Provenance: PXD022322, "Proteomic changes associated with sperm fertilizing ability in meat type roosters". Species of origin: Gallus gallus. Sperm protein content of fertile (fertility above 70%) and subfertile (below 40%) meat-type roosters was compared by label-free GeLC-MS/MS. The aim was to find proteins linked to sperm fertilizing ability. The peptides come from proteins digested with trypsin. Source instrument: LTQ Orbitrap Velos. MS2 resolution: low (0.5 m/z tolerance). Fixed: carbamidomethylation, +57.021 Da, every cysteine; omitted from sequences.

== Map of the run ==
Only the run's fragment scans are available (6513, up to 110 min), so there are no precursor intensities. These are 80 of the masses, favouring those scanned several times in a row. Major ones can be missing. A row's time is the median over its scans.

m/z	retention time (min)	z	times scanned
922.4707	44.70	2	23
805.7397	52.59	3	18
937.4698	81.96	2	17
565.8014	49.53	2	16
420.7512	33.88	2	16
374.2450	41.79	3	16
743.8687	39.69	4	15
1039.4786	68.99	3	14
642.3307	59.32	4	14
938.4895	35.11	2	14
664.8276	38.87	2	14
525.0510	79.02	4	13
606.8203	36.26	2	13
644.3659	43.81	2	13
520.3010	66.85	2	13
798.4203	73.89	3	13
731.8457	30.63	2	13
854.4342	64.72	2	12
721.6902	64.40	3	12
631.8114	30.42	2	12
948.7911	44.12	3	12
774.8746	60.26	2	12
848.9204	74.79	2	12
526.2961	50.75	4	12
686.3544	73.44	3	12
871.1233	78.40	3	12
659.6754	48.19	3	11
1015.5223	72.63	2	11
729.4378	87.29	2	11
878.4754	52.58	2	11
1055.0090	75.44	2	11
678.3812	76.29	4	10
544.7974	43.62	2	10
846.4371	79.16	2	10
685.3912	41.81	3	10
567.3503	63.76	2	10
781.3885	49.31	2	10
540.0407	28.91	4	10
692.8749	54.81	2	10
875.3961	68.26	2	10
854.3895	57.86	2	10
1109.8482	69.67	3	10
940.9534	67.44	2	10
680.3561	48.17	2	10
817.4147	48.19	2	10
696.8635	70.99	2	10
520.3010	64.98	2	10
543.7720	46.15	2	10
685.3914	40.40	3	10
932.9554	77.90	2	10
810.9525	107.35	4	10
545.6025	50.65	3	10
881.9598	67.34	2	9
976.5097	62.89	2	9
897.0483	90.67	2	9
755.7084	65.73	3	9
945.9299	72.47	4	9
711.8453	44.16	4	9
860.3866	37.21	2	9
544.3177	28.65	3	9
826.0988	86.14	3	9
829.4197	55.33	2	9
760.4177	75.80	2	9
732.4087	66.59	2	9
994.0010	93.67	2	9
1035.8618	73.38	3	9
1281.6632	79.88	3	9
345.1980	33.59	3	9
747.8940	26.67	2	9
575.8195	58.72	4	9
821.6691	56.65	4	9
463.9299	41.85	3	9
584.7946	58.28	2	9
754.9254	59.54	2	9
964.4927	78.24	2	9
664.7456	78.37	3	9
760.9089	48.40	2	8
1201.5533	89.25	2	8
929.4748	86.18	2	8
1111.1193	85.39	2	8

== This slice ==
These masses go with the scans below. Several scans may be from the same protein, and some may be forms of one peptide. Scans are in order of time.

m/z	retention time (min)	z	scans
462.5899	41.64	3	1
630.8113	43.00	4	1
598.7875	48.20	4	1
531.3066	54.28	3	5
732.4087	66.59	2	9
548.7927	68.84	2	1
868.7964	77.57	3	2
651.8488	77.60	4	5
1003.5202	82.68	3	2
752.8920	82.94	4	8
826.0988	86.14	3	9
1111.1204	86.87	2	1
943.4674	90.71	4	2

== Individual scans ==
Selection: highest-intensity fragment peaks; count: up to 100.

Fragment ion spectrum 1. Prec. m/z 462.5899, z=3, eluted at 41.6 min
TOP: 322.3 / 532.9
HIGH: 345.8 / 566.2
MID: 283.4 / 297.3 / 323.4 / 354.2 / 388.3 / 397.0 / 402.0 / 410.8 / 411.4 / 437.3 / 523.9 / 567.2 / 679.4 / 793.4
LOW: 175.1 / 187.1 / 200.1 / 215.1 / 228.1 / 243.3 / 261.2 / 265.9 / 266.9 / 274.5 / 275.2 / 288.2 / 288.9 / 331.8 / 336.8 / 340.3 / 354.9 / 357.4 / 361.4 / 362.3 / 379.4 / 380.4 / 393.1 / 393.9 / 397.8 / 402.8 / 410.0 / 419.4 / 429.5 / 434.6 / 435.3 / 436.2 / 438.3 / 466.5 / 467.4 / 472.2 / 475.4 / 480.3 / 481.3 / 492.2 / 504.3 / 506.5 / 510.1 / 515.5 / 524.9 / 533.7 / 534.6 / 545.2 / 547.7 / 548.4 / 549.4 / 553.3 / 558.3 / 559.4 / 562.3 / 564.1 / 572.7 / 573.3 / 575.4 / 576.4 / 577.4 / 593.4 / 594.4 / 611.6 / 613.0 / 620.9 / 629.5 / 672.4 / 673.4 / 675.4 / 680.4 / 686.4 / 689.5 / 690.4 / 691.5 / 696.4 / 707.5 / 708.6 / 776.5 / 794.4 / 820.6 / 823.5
Interpretation: KIHTINIEDFR
Match probability: 99%
Lower-ranked matches: none close
Marked peaks: {"175.1": "y1", "322.3": "y2", "437.3": "y3", "566.2": "y4", "679.4": "y5", "340.3": "y5(2+)", "793.4": "y6", "504.3": "y8(2+)", "629.5": "y10(2+)", "379.4": "b3", "480.3": "b4", "593.4": "b5", "297.3": "b5(2+)", "707.5": "b6", "354.2": "b6(2+)", "410.8": "b7(2+)", "274.5": "b7(3+)", "475.4": "b8(2+)", "532.9": "b9(2+)", "388.3": "y6-18(2+)", "575.4": "b5-18", "402.0": "b7-18(2+)", "523.9": "b9-18(2+)", "438.3": "y3 13C", "481.3": "b4 13C", "567.2": "y4 13C", "594.4": "b5 13C", "680.4": "y5 13C", "708.6": "b6 13C", "794.4": "y6 13C"}

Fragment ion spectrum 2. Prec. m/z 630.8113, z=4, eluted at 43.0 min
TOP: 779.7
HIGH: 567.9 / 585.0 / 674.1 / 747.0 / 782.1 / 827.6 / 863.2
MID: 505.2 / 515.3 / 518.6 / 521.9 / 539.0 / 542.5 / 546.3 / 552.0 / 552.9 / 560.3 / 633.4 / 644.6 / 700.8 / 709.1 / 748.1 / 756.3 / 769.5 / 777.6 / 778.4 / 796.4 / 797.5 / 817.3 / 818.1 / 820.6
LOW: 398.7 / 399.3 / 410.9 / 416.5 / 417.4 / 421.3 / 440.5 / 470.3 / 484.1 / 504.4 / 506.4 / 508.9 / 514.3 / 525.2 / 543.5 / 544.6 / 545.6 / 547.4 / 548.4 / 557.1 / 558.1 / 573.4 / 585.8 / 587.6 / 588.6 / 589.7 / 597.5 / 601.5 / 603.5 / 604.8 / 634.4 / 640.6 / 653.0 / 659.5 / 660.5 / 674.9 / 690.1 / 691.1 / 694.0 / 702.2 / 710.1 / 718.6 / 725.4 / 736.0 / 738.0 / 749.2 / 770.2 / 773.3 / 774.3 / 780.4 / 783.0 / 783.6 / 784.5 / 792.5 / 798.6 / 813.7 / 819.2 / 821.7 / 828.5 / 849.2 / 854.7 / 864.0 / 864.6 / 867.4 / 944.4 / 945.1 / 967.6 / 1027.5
Interpretation: AIVHRNEFHEIFCAYSENRK
Match probability: 99%
Lower-ranked matches: none close
Marked peaks: {"417.4": "y3", "546.3": "y4", "633.4": "y5", "796.4": "y6", "867.4": "y7", "1027.5": "y8", "644.6": "y10(2+)", "709.1": "y11(2+)", "777.6": "y12(2+)", "567.9": "y13(3+)", "779.7": "y18(3+)", "421.3": "b4", "820.6": "b7", "967.6": "b8", "552.9": "b9(2+)", "674.1": "b11(2+)", "827.6": "b13(2+)", "863.2": "b14(2+)", "560.3": "b5-17", "634.4": "y5 13C", "797.5": "y6 13C", "821.7": "b7 13C"}

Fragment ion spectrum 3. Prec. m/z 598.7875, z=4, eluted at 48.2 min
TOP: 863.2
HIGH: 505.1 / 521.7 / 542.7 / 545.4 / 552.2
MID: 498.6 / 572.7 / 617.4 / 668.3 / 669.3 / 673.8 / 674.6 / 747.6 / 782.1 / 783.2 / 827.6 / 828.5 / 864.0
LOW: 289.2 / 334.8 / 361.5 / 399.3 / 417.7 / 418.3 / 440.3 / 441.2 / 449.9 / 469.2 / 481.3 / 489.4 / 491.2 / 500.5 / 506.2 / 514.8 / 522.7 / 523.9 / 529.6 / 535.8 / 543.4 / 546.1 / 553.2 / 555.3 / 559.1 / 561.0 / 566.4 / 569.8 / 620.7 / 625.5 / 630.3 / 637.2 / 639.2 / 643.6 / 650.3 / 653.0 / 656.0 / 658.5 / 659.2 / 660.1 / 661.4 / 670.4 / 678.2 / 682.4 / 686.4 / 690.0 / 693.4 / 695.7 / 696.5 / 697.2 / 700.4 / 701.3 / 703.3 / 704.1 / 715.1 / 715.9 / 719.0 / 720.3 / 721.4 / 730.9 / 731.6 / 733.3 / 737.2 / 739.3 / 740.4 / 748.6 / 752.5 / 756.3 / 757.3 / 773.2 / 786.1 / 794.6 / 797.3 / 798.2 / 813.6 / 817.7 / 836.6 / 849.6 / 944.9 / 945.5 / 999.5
Compared with scan 2, the neutral mass is about 128.10 Da lighter. Recurring here: scan 2's b11(2+), b13(2+) and b14(2+). Shifted by that mass: that scan's y5 to 505.1 (y4 here), y6 to 668.3 (y5 here), y7 to 739.3 (y6 here).
Interpretation: AIVHRNEFHEIFCAYSENR
Match probability: 99%
Lower-ranked matches: none close
Marked peaks: {"505.1": "y4", "668.3": "y5", "739.3": "y6", "617.4": "b10(2+)", "673.8": "b11(2+)", "747.6": "b12(2+)", "498.6": "b12(3+)", "827.6": "b13(2+)", "552.2": "b13(3+)", "863.2": "b14(2+)", "506.2": "y4 13C", "669.3": "y5 13C", "740.4": "y6 13C"}

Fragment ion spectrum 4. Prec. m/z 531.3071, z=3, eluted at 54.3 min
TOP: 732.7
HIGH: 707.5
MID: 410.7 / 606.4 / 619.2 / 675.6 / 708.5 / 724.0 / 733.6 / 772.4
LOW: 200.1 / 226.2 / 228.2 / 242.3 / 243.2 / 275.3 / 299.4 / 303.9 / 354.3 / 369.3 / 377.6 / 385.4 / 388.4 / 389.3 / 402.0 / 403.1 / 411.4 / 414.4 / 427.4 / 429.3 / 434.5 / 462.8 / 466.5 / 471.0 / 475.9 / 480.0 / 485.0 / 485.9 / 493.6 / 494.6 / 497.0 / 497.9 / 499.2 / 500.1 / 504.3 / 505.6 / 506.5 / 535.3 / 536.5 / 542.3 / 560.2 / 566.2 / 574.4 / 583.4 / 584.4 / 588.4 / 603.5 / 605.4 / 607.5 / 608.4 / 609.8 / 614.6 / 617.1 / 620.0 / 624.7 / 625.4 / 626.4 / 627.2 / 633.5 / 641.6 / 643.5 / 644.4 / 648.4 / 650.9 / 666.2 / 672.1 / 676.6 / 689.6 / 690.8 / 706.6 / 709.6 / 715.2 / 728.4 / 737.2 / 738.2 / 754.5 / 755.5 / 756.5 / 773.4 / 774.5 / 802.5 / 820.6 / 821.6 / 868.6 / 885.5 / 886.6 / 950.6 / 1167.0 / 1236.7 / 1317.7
Interpretation: KNLADTELTAFLKK
Match probability: 99%
Lower-ranked matches: none close
Marked peaks: {"275.3": "y2", "388.4": "y3", "535.3": "y4", "606.4": "y5", "707.5": "y6", "354.3": "y6(2+)", "820.6": "y7", "410.7": "y7(2+)", "583.4": "y10(2+)", "1236.7": "y11", "619.2": "y11(2+)", "675.6": "y12(2+)", "732.7": "y13(2+)", "427.4": "b4", "542.3": "b5", "643.5": "b6", "772.4": "b7", "885.5": "b8", "1317.7": "b12", "625.4": "b6-18", "536.5": "y4 13C", "607.5": "y5 13C", "708.5": "y6 13C", "773.4": "b7 13C", "821.6": "y7 13C", "886.6": "b8 13C"}

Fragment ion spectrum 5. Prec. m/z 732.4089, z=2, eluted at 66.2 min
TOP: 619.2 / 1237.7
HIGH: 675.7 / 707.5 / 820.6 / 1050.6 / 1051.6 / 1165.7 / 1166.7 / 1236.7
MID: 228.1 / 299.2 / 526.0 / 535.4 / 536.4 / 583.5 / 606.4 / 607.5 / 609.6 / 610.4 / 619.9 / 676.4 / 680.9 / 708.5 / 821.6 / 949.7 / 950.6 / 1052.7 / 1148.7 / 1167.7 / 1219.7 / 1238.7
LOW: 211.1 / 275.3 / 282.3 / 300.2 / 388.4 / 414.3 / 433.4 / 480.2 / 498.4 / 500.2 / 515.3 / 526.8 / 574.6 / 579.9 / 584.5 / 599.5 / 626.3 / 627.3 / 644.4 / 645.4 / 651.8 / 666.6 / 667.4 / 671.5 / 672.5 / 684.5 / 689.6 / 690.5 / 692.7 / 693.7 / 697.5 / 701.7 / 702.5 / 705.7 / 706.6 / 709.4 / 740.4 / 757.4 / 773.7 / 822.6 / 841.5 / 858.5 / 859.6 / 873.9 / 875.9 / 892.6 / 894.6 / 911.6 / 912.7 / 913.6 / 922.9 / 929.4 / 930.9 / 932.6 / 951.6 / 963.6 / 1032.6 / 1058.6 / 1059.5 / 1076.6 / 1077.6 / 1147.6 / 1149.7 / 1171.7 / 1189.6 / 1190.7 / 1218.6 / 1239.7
Relative to scan 4, this peptide measures about 128.10 Da lighter. Recurring here: that scan's y4, y5, y6, y7, y10(2+), y11, y11(2+) and y12(2+). Moved by the same mass: scan 4's b4 to 299.2 (b3 here), b5 to 414.3 (b4 here), b6 to 515.3 (b5 here), b7 to 644.4 (b6 here), b8 to 757.4 (b7 here).
Interpretation: NLADTELTAFLKK
Match probability: 99%
Lower-ranked matches: none close
Marked peaks: {"275.3": "y2", "388.4": "y3", "535.4": "y4", "606.4": "y5", "707.5": "y6", "820.6": "y7", "949.7": "y8", "1050.6": "y9", "526.0": "y9(2+)", "1165.7": "y10", "583.5": "y10(2+)", "1236.7": "y11", "619.2": "y11(2+)", "675.7": "y12(2+)", "228.1": "b2", "299.2": "b3", "414.3": "b4", "515.3": "b5", "644.4": "b6", "757.4": "b7", "858.5": "b8", "1076.6": "b10", "1189.6": "b11", "690.5": "y6-17", "932.6": "y8-17", "1032.6": "y9-18", "1147.6": "y10-18", "1148.7": "y10-17", "1218.6": "y11-18", "1219.7": "y11-17", "211.1": "b2-17", "626.3": "b6-18", "627.3": "b6-17", "740.4": "b7-17", "911.6": "b9-18", "1171.7": "b11-18", "1077.6": "b10 13C", "1149.7": "y10-17 13C", "1190.7": "b11 13C"}

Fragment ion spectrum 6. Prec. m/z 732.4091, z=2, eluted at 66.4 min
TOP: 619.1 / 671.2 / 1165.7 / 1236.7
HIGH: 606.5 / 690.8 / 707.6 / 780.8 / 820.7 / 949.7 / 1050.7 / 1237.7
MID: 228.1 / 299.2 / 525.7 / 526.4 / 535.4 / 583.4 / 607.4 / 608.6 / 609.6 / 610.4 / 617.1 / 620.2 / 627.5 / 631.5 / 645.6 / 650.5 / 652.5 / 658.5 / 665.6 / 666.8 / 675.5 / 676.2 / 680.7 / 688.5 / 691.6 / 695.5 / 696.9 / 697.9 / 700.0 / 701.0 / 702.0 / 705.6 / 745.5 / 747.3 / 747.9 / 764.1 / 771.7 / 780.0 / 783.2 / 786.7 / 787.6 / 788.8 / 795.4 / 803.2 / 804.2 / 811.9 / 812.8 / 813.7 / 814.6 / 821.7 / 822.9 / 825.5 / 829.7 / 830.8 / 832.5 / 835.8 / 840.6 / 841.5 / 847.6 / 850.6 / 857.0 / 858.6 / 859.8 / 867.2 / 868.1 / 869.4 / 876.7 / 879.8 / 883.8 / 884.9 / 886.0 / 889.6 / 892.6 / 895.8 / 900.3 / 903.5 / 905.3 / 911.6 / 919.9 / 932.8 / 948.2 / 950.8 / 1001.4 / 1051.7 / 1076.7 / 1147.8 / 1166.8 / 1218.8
Same precursor as scan 5 and at about the same time. Recurring here: scan 5's y7, y8, y9, y10, y10(2+), y11, y11(2+) and y12(2+).
Interpretation: NLADTELTAFLKK
Match probability: 99%
Lower-ranked matches: none close
Marked peaks: {"535.4": "y4", "606.5": "y5", "707.6": "y6", "820.7": "y7", "949.7": "y8", "1050.7": "y9", "1165.7": "y10", "583.4": "y10(2+)", "1236.7": "y11", "619.1": "y11(2+)", "675.5": "y12(2+)", "228.1": "b2", "299.2": "b3", "858.6": "b8", "911.6": "b9-18", "607.4": "y5 13C", "821.7": "y7 13C", "859.8": "b8 13C", "950.8": "y8 13C", "1051.7": "y9 13C", "1166.8": "y10 13C", "1237.7": "y11 13C"}

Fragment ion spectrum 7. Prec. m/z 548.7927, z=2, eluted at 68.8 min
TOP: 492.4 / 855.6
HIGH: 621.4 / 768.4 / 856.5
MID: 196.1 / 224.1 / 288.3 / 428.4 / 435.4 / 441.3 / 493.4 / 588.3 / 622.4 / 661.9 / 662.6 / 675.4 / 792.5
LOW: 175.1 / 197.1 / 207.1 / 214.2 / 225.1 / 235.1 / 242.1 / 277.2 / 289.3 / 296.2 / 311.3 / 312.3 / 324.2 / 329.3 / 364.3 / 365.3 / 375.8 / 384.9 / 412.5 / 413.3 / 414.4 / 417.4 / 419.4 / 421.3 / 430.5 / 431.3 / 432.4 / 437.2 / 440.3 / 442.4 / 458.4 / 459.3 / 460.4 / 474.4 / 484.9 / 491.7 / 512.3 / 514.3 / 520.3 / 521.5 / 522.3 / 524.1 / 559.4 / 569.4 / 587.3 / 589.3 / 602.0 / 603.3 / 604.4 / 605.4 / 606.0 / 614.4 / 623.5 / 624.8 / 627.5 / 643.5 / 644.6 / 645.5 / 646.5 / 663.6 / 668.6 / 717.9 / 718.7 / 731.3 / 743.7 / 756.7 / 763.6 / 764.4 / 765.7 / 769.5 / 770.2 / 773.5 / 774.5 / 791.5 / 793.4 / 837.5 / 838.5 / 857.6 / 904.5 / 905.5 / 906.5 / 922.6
Interpretation: QLSFEGFIR
Match probability: 99%
Lower-ranked matches: none close
Marked peaks: {"288.3": "y2", "435.4": "y3", "492.4": "y4", "621.4": "y5", "768.4": "y6", "384.9": "y6(2+)", "855.6": "y7", "428.4": "y7(2+)", "242.1": "b2", "329.3": "b3", "605.4": "b5", "837.5": "y7-18", "224.1": "b2-18", "459.3": "b4-17", "587.3": "b5-18", "588.3": "b5-17", "645.5": "b6-17", "791.5": "b7-18", "792.5": "b7-17", "904.5": "b8-18", "905.5": "b8-17", "214.2": "a2", "460.4": "b4-17 13C", "493.4": "y4 13C", "589.3": "b5-17 13C", "622.4": "y5 13C", "646.5": "b6-17 13C", "769.5": "y6 13C", "793.4": "b7-17 13C", "856.5": "y7 13C", "906.5": "b8-17 13C"}

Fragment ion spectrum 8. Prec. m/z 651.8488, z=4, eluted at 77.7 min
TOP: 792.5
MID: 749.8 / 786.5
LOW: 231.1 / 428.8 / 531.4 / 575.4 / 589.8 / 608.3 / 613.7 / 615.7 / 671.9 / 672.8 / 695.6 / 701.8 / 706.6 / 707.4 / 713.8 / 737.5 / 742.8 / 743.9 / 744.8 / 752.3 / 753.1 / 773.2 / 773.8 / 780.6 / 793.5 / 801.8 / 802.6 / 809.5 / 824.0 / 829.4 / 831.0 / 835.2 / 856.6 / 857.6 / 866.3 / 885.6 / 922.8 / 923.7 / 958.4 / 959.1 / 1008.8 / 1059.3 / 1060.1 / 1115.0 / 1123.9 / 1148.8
Interpretation: TEGAETTALEVILKYEPIDEVRK
Match probability: 99%
Lower-ranked matches: none close
Marked peaks: {"856.6": "y7", "428.8": "y7(2+)", "695.6": "y11(2+)", "752.3": "y12(2+)", "922.8": "y15(2+)", "615.7": "y15(3+)", "958.4": "y16(2+)", "1008.8": "y17(2+)", "1059.3": "y18(2+)", "706.6": "y18(3+)", "749.8": "y19(3+)", "773.2": "y20(3+)", "835.2": "y22(3+)", "786.5": "y21-18(3+) or y21-17(3+)", "792.5": "y21(3+) or y13-18(2+)", "857.6": "y7 13C"}

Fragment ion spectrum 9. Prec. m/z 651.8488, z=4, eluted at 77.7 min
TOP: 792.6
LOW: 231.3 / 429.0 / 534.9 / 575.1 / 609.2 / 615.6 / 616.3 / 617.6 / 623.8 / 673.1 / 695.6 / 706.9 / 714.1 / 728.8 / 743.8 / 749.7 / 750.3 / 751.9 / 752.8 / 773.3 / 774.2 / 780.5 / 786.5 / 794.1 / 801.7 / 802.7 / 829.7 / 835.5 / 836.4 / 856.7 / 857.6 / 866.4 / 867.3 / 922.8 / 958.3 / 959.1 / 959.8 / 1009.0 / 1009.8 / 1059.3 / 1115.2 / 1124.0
Same precursor as scan 8 and at about the same time. Recurring here: that scan's y11(2+), y12(2+), y15(2+), y16(2+), y17(2+), y18(2+), y19(3+) and y20(3+).
Interpretation: TEGAETTALEVILKYEPIDEVRK
Match probability: 99%
Lower-ranked matches: none close
Marked peaks: {"856.7": "y7", "429.0": "y7(2+)", "695.6": "y11(2+)", "751.9": "y12(2+)", "922.8": "y15(2+)", "958.3": "y16(2+)", "1009.0": "y17(2+)", "1059.3": "y18(2+)", "749.7": "y19(3+)", "773.3": "y20(3+)", "792.6": "y21(3+) or y13-18(2+)", "857.6": "y7 13C"}

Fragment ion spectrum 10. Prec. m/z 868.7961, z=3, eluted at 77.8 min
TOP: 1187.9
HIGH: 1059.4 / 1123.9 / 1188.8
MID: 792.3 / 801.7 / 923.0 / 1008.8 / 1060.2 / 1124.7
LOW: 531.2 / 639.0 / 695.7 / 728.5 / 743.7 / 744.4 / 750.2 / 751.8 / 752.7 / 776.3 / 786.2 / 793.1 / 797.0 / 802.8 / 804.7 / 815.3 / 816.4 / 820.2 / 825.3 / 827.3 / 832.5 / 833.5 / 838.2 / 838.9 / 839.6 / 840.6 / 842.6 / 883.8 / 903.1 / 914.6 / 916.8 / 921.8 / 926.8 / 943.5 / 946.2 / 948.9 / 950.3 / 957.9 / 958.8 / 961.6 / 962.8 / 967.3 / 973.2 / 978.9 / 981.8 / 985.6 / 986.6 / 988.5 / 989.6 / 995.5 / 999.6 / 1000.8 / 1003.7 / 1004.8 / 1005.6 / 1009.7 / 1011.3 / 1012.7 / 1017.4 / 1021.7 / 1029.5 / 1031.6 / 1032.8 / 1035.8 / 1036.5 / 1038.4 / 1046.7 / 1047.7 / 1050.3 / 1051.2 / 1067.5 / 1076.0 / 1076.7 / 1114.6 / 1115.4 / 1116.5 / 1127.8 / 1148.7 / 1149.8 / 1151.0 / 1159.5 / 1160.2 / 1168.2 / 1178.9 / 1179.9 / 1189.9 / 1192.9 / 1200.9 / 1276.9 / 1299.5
Interpretation: TEGAETTALEVILKYEPIDEVRK
Match probability: 99%
Lower-ranked matches: none close
Marked peaks: {"1148.7": "y9", "1008.8": "y17(2+)", "1059.4": "y18(2+)", "1123.9": "y19(2+)", "1159.5": "y20(2+)", "1187.9": "y21(2+)", "1178.9": "y21-18(2+)", "801.7": "y13(2+) or b15-18(2+)", "1149.8": "y9 13C"}

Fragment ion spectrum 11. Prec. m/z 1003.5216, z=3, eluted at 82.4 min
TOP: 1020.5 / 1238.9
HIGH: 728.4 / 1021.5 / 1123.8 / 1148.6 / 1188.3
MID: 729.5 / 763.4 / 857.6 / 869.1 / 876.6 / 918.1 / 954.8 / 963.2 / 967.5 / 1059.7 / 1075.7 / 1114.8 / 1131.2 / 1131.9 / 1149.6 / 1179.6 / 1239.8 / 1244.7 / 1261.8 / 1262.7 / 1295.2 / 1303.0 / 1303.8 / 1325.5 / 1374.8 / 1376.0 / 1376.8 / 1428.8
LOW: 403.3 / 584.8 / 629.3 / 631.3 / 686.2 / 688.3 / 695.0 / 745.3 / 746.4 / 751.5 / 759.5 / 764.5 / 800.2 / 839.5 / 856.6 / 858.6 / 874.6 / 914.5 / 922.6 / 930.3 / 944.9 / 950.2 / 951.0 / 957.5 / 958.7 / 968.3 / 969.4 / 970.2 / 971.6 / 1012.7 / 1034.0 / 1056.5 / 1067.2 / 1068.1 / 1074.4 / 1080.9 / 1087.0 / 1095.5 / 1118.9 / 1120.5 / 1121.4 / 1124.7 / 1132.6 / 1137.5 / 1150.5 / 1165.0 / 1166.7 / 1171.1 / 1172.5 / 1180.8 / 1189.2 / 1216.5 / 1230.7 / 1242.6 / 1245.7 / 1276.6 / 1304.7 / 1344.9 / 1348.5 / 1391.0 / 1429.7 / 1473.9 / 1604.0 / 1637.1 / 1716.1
Interpretation: EQFKTEGAETTALEVILKYEPIDEVR
Match probability: 99%
Lower-ranked matches: none close
Marked peaks: {"403.3": "y3", "728.4": "y6", "857.6": "y7", "1148.6": "y9", "1261.8": "y10", "1374.8": "y11", "1473.9": "y12", "1059.7": "y18(2+)", "1123.8": "y20(2+)", "1188.3": "y21(2+)", "1238.9": "y22(2+)", "1303.0": "y23(2+)", "869.1": "y23(3+)", "918.1": "y24(3+)", "763.4": "b6", "1121.4": "b10", "874.6": "b16(2+)", "839.5": "y7-18", "1244.7": "y10-17", "1114.8": "y20-18(2+)", "745.3": "b6-18", "1276.6": "b12-17", "759.5": "b14-18(2+)", "1020.5": "y8 or b9", "1179.6": "y21-17(2+) or y21-18(2+)", "729.5": "y6 13C", "764.5": "b6 13C", "1149.6": "y9 13C", "1245.7": "y10-17 13C", "1262.7": "y10 13C"}

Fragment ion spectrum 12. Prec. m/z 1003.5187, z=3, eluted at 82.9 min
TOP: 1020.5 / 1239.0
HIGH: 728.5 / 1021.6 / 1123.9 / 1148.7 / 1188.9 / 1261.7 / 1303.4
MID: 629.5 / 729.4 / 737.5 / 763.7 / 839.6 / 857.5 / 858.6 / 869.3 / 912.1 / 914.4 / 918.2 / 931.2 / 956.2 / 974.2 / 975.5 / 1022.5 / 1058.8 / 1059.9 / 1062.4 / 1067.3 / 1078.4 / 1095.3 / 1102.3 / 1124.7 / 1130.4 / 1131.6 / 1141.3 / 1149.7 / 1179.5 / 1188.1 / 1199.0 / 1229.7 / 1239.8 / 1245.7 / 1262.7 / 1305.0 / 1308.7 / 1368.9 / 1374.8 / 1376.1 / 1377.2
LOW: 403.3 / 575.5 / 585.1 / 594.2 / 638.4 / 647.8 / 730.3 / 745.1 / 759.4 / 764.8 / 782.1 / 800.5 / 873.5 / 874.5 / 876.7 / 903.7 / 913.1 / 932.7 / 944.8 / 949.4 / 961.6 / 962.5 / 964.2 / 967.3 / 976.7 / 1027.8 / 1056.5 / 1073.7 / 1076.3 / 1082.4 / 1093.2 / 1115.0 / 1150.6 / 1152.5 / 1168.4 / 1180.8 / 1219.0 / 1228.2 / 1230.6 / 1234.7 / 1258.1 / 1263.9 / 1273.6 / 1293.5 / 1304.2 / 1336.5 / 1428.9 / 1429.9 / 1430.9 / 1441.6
The same precursor as scan 11 and at about the same time. Shared peaks include scan 11's y7, y9, y10, y11, y20(2+), y21(2+), y22(2+) and y24(3+).
Interpretation: EQFKTEGAETTALEVILKYEPIDEVR
Match probability: 99%
Lower-ranked matches: none close
Marked peaks: {"403.3": "y3", "728.5": "y6", "857.5": "y7", "1148.7": "y9", "1261.7": "y10", "1374.8": "y11", "737.5": "y12(2+)", "944.8": "y16(2+)", "1095.3": "y19(2+)", "1123.9": "y20(2+)", "1188.1": "y21(2+)", "1239.0": "y22(2+)", "918.2": "y24(3+)", "931.2": "b17(2+)", "1141.3": "b20(2+)", "873.5": "b8-18", "759.4": "b14-18(2+)", "1180.8": "b21-18(2+)", "1020.5": "y8 or b9", "729.4": "y6 13C", "1149.7": "y9 13C", "1262.7": "y10 13C"}

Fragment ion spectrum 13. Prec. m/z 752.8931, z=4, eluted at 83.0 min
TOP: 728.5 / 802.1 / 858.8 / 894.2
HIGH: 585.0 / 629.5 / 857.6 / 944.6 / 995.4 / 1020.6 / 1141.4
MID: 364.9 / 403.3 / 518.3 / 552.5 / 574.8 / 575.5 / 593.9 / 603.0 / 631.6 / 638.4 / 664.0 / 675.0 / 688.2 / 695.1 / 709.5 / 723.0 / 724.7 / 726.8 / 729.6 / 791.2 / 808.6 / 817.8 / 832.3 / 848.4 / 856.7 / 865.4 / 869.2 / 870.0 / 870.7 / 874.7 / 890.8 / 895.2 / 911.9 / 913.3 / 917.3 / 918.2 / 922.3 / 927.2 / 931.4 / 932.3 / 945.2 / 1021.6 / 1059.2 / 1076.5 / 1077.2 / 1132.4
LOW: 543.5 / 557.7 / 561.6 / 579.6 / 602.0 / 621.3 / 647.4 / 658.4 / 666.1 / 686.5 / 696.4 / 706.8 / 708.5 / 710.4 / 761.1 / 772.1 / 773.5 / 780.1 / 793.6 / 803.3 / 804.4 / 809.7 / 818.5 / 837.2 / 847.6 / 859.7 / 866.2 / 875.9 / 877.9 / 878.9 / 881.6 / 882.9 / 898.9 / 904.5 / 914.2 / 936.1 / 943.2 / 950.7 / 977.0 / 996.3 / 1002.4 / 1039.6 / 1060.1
The same neutral mass as scan 11, in a different charge state. The peaks in common include scan 11's b16(2+), y3, y6 and y7.
Interpretation: EQFKTEGAETTALEVILKYEPIDEVR
Match probability: 99%
Lower-ranked matches: none close
Marked peaks: {"403.3": "y3", "728.5": "y6", "857.6": "y7", "802.1": "y13(2+)", "858.8": "y14(2+)", "894.2": "y15(2+)", "944.6": "y16(2+)", "561.6": "b10(2+)", "874.7": "b16(2+)", "931.4": "b17(2+)", "1141.4": "b20(2+)", "631.6": "y5 or y10(2+)", "995.4": "y17(2+) or b18(2+)", "1020.6": "y8 or b9", "729.6": "y6 13C"}

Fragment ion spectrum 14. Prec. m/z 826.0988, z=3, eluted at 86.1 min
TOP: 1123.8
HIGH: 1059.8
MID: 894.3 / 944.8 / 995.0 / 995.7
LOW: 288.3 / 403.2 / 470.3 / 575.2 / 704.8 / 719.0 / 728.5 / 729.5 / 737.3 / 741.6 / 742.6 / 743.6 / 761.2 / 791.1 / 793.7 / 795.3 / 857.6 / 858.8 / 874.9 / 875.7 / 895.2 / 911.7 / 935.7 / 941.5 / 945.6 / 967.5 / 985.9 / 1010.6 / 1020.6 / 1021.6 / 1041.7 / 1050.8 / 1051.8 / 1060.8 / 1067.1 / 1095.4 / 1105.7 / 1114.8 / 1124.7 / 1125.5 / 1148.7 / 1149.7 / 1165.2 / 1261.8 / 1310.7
Compared with scan 8, this peptide measures about 128.09 Da lighter. Moved by the same mass, divided by the ion's charge: scan 8's y7 to 728.5 (y6 here), y15(2+) to 858.8 (y14(2+) here), y16(2+) to 894.3 (y15(2+) here), y17(2+) to 944.8 (y16(2+) here), y18(2+) to 995.0 (y17(2+) here).
Interpretation: TEGAETTALEVILKYEPIDEVR
Match probability: 99%
Lower-ranked matches: none close
Marked peaks: {"728.5": "y6", "857.6": "y7", "1020.6": "y8", "1148.7": "y9", "858.8": "y14(2+)", "894.3": "y15(2+)", "944.8": "y16(2+)", "995.0": "y17(2+)", "1059.8": "y18(2+)", "1095.4": "y19(2+)", "1123.8": "y20(2+)", "1050.8": "y18-18(2+)", "1114.8": "y20-18(2+)", "729.5": "y6 13C", "1021.6": "y8 13C", "1149.7": "y9 13C"}

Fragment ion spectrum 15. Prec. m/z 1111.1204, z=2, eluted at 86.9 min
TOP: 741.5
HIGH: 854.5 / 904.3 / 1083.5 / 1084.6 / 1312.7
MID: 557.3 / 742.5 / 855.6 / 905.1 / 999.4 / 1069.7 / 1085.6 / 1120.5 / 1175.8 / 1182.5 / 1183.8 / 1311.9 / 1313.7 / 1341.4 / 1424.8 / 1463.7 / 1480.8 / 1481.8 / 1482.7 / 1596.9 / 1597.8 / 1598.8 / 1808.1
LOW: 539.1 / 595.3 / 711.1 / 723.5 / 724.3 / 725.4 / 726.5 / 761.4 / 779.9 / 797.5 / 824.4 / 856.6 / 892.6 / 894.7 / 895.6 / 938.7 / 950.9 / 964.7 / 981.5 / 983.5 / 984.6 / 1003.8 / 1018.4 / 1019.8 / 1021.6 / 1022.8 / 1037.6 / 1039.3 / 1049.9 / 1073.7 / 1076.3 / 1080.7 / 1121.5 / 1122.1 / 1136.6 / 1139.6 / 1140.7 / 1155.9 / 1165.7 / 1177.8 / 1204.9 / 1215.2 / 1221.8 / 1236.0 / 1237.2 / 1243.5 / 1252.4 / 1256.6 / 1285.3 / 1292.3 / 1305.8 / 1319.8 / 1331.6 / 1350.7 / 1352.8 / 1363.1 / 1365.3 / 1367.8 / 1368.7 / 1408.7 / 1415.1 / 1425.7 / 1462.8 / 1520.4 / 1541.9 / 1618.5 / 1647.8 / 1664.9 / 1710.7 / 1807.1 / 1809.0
Interpretation: LLTSPIGDIEVTQLPSPEALK
Match probability: 99%
Lower-ranked matches: none close
Marked peaks: {"557.3": "y5", "741.5": "y7", "854.5": "y8", "1083.5": "y10", "1182.5": "y11", "1311.9": "y12", "1424.8": "y13", "1596.9": "y15", "1807.1": "y17", "904.3": "y17(2+)", "797.5": "b8", "1367.8": "b13", "1480.8": "b14", "1664.9": "b16", "723.5": "y7-18", "964.7": "y9-18", "1165.7": "y11-17", "892.6": "b9-18", "1021.6": "b10-18", "1120.5": "b11-18", "1350.7": "b13-17", "1462.8": "b14-18", "1463.7": "b14-17", "742.5": "y7 13C", "855.6": "y8 13C", "1084.6": "y10 13C", "1368.7": "b13 13C", "1425.7": "y13 13C", "1481.8": "b14 13C", "1597.8": "y15 13C"}

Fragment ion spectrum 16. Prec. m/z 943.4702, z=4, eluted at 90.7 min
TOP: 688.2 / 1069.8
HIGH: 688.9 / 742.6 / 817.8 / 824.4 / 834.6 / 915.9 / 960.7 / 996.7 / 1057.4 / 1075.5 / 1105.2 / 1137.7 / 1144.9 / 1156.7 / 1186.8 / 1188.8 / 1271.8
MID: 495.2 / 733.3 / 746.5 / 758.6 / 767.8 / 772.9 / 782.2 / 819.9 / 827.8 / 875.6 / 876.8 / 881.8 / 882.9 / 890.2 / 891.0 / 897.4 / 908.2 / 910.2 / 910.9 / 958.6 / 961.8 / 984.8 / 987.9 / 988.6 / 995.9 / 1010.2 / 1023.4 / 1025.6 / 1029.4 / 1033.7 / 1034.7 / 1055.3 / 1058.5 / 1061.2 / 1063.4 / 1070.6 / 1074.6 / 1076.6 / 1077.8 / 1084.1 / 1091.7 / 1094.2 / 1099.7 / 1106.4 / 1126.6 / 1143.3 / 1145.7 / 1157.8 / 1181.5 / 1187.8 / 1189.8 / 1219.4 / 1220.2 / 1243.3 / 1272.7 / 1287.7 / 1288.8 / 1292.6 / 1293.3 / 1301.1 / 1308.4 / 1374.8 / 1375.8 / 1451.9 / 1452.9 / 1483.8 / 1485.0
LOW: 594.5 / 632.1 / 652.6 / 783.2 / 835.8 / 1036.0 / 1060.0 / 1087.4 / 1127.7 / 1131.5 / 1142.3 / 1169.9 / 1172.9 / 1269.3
Interpretation: ITFCSVIHVVDKYAFAASDYPVVLSLENHCSTK
Match probability: 99%
Lower-ranked matches: none close
Marked peaks: {"746.5": "y6", "875.6": "y7", "988.6": "y8", "1075.5": "y9", "1188.8": "y10", "1287.7": "y11", "1483.8": "y13", "742.6": "y13(2+)", "960.7": "y17(2+)", "1069.8": "y19(2+)", "1105.2": "y20(2+)", "1186.8": "y21(2+)", "1308.4": "y23(2+)", "1137.7": "y30(3+)", "958.6": "b8", "1156.7": "b10", "1271.8": "b11", "782.2": "b13(2+)", "817.8": "b14(2+)", "891.0": "b15(2+)", "1063.4": "b19(2+)", "1144.9": "b20(2+)", "1076.6": "y9 13C", "1157.8": "b10 13C", "1189.8": "y10 13C", "1272.7": "b11 13C", "1288.8": "y11 13C", "1485.0": "y13 13C"}

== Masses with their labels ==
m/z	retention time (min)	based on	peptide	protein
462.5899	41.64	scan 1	KIHTINIEDFR	PLCZ1
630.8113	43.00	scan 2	AIVHRNEFHEIFCAYSENRK	PLCZ1
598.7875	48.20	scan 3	AIVHRNEFHEIFCAYSENR	PLCZ1
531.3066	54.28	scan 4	KNLADTELTAFLKK	PLCZ1
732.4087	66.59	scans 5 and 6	NLADTELTAFLKK	PLCZ1
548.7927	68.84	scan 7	QLSFEGFIR	PLCZ1
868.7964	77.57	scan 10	TEGAETTALEVILKYEPIDEVRK	PLCZ1
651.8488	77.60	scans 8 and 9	TEGAETTALEVILKYEPIDEVRK	PLCZ1
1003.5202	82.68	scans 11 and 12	EQFKTEGAETTALEVILKYEPIDEVR	PLCZ1
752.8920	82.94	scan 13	EQFKTEGAETTALEVILKYEPIDEVR	PLCZ1
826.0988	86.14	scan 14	TEGAETTALEVILKYEPIDEVR	PLCZ1
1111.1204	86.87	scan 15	LLTSPIGDIEVTQLPSPEALK	PLCZ1
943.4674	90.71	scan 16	ITFCSVIHVVDKYAFAASDYPVVLSLENHCSTK	PLCZ1

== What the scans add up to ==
- Scans 1, 2, 3, 4, 5, 6, 7, 8, 9, 10, 11, 12, 13, 14, 15 and 16: 11 peptides of 1-phosphatidylinositol 4,5-bisphosphate phosphodiesterase zeta-1 (PLCZ1, Q2VRL0). These scans cover residues 53-63, 68-127, 130-138, 225-257 and 274-294 of its 637 residues.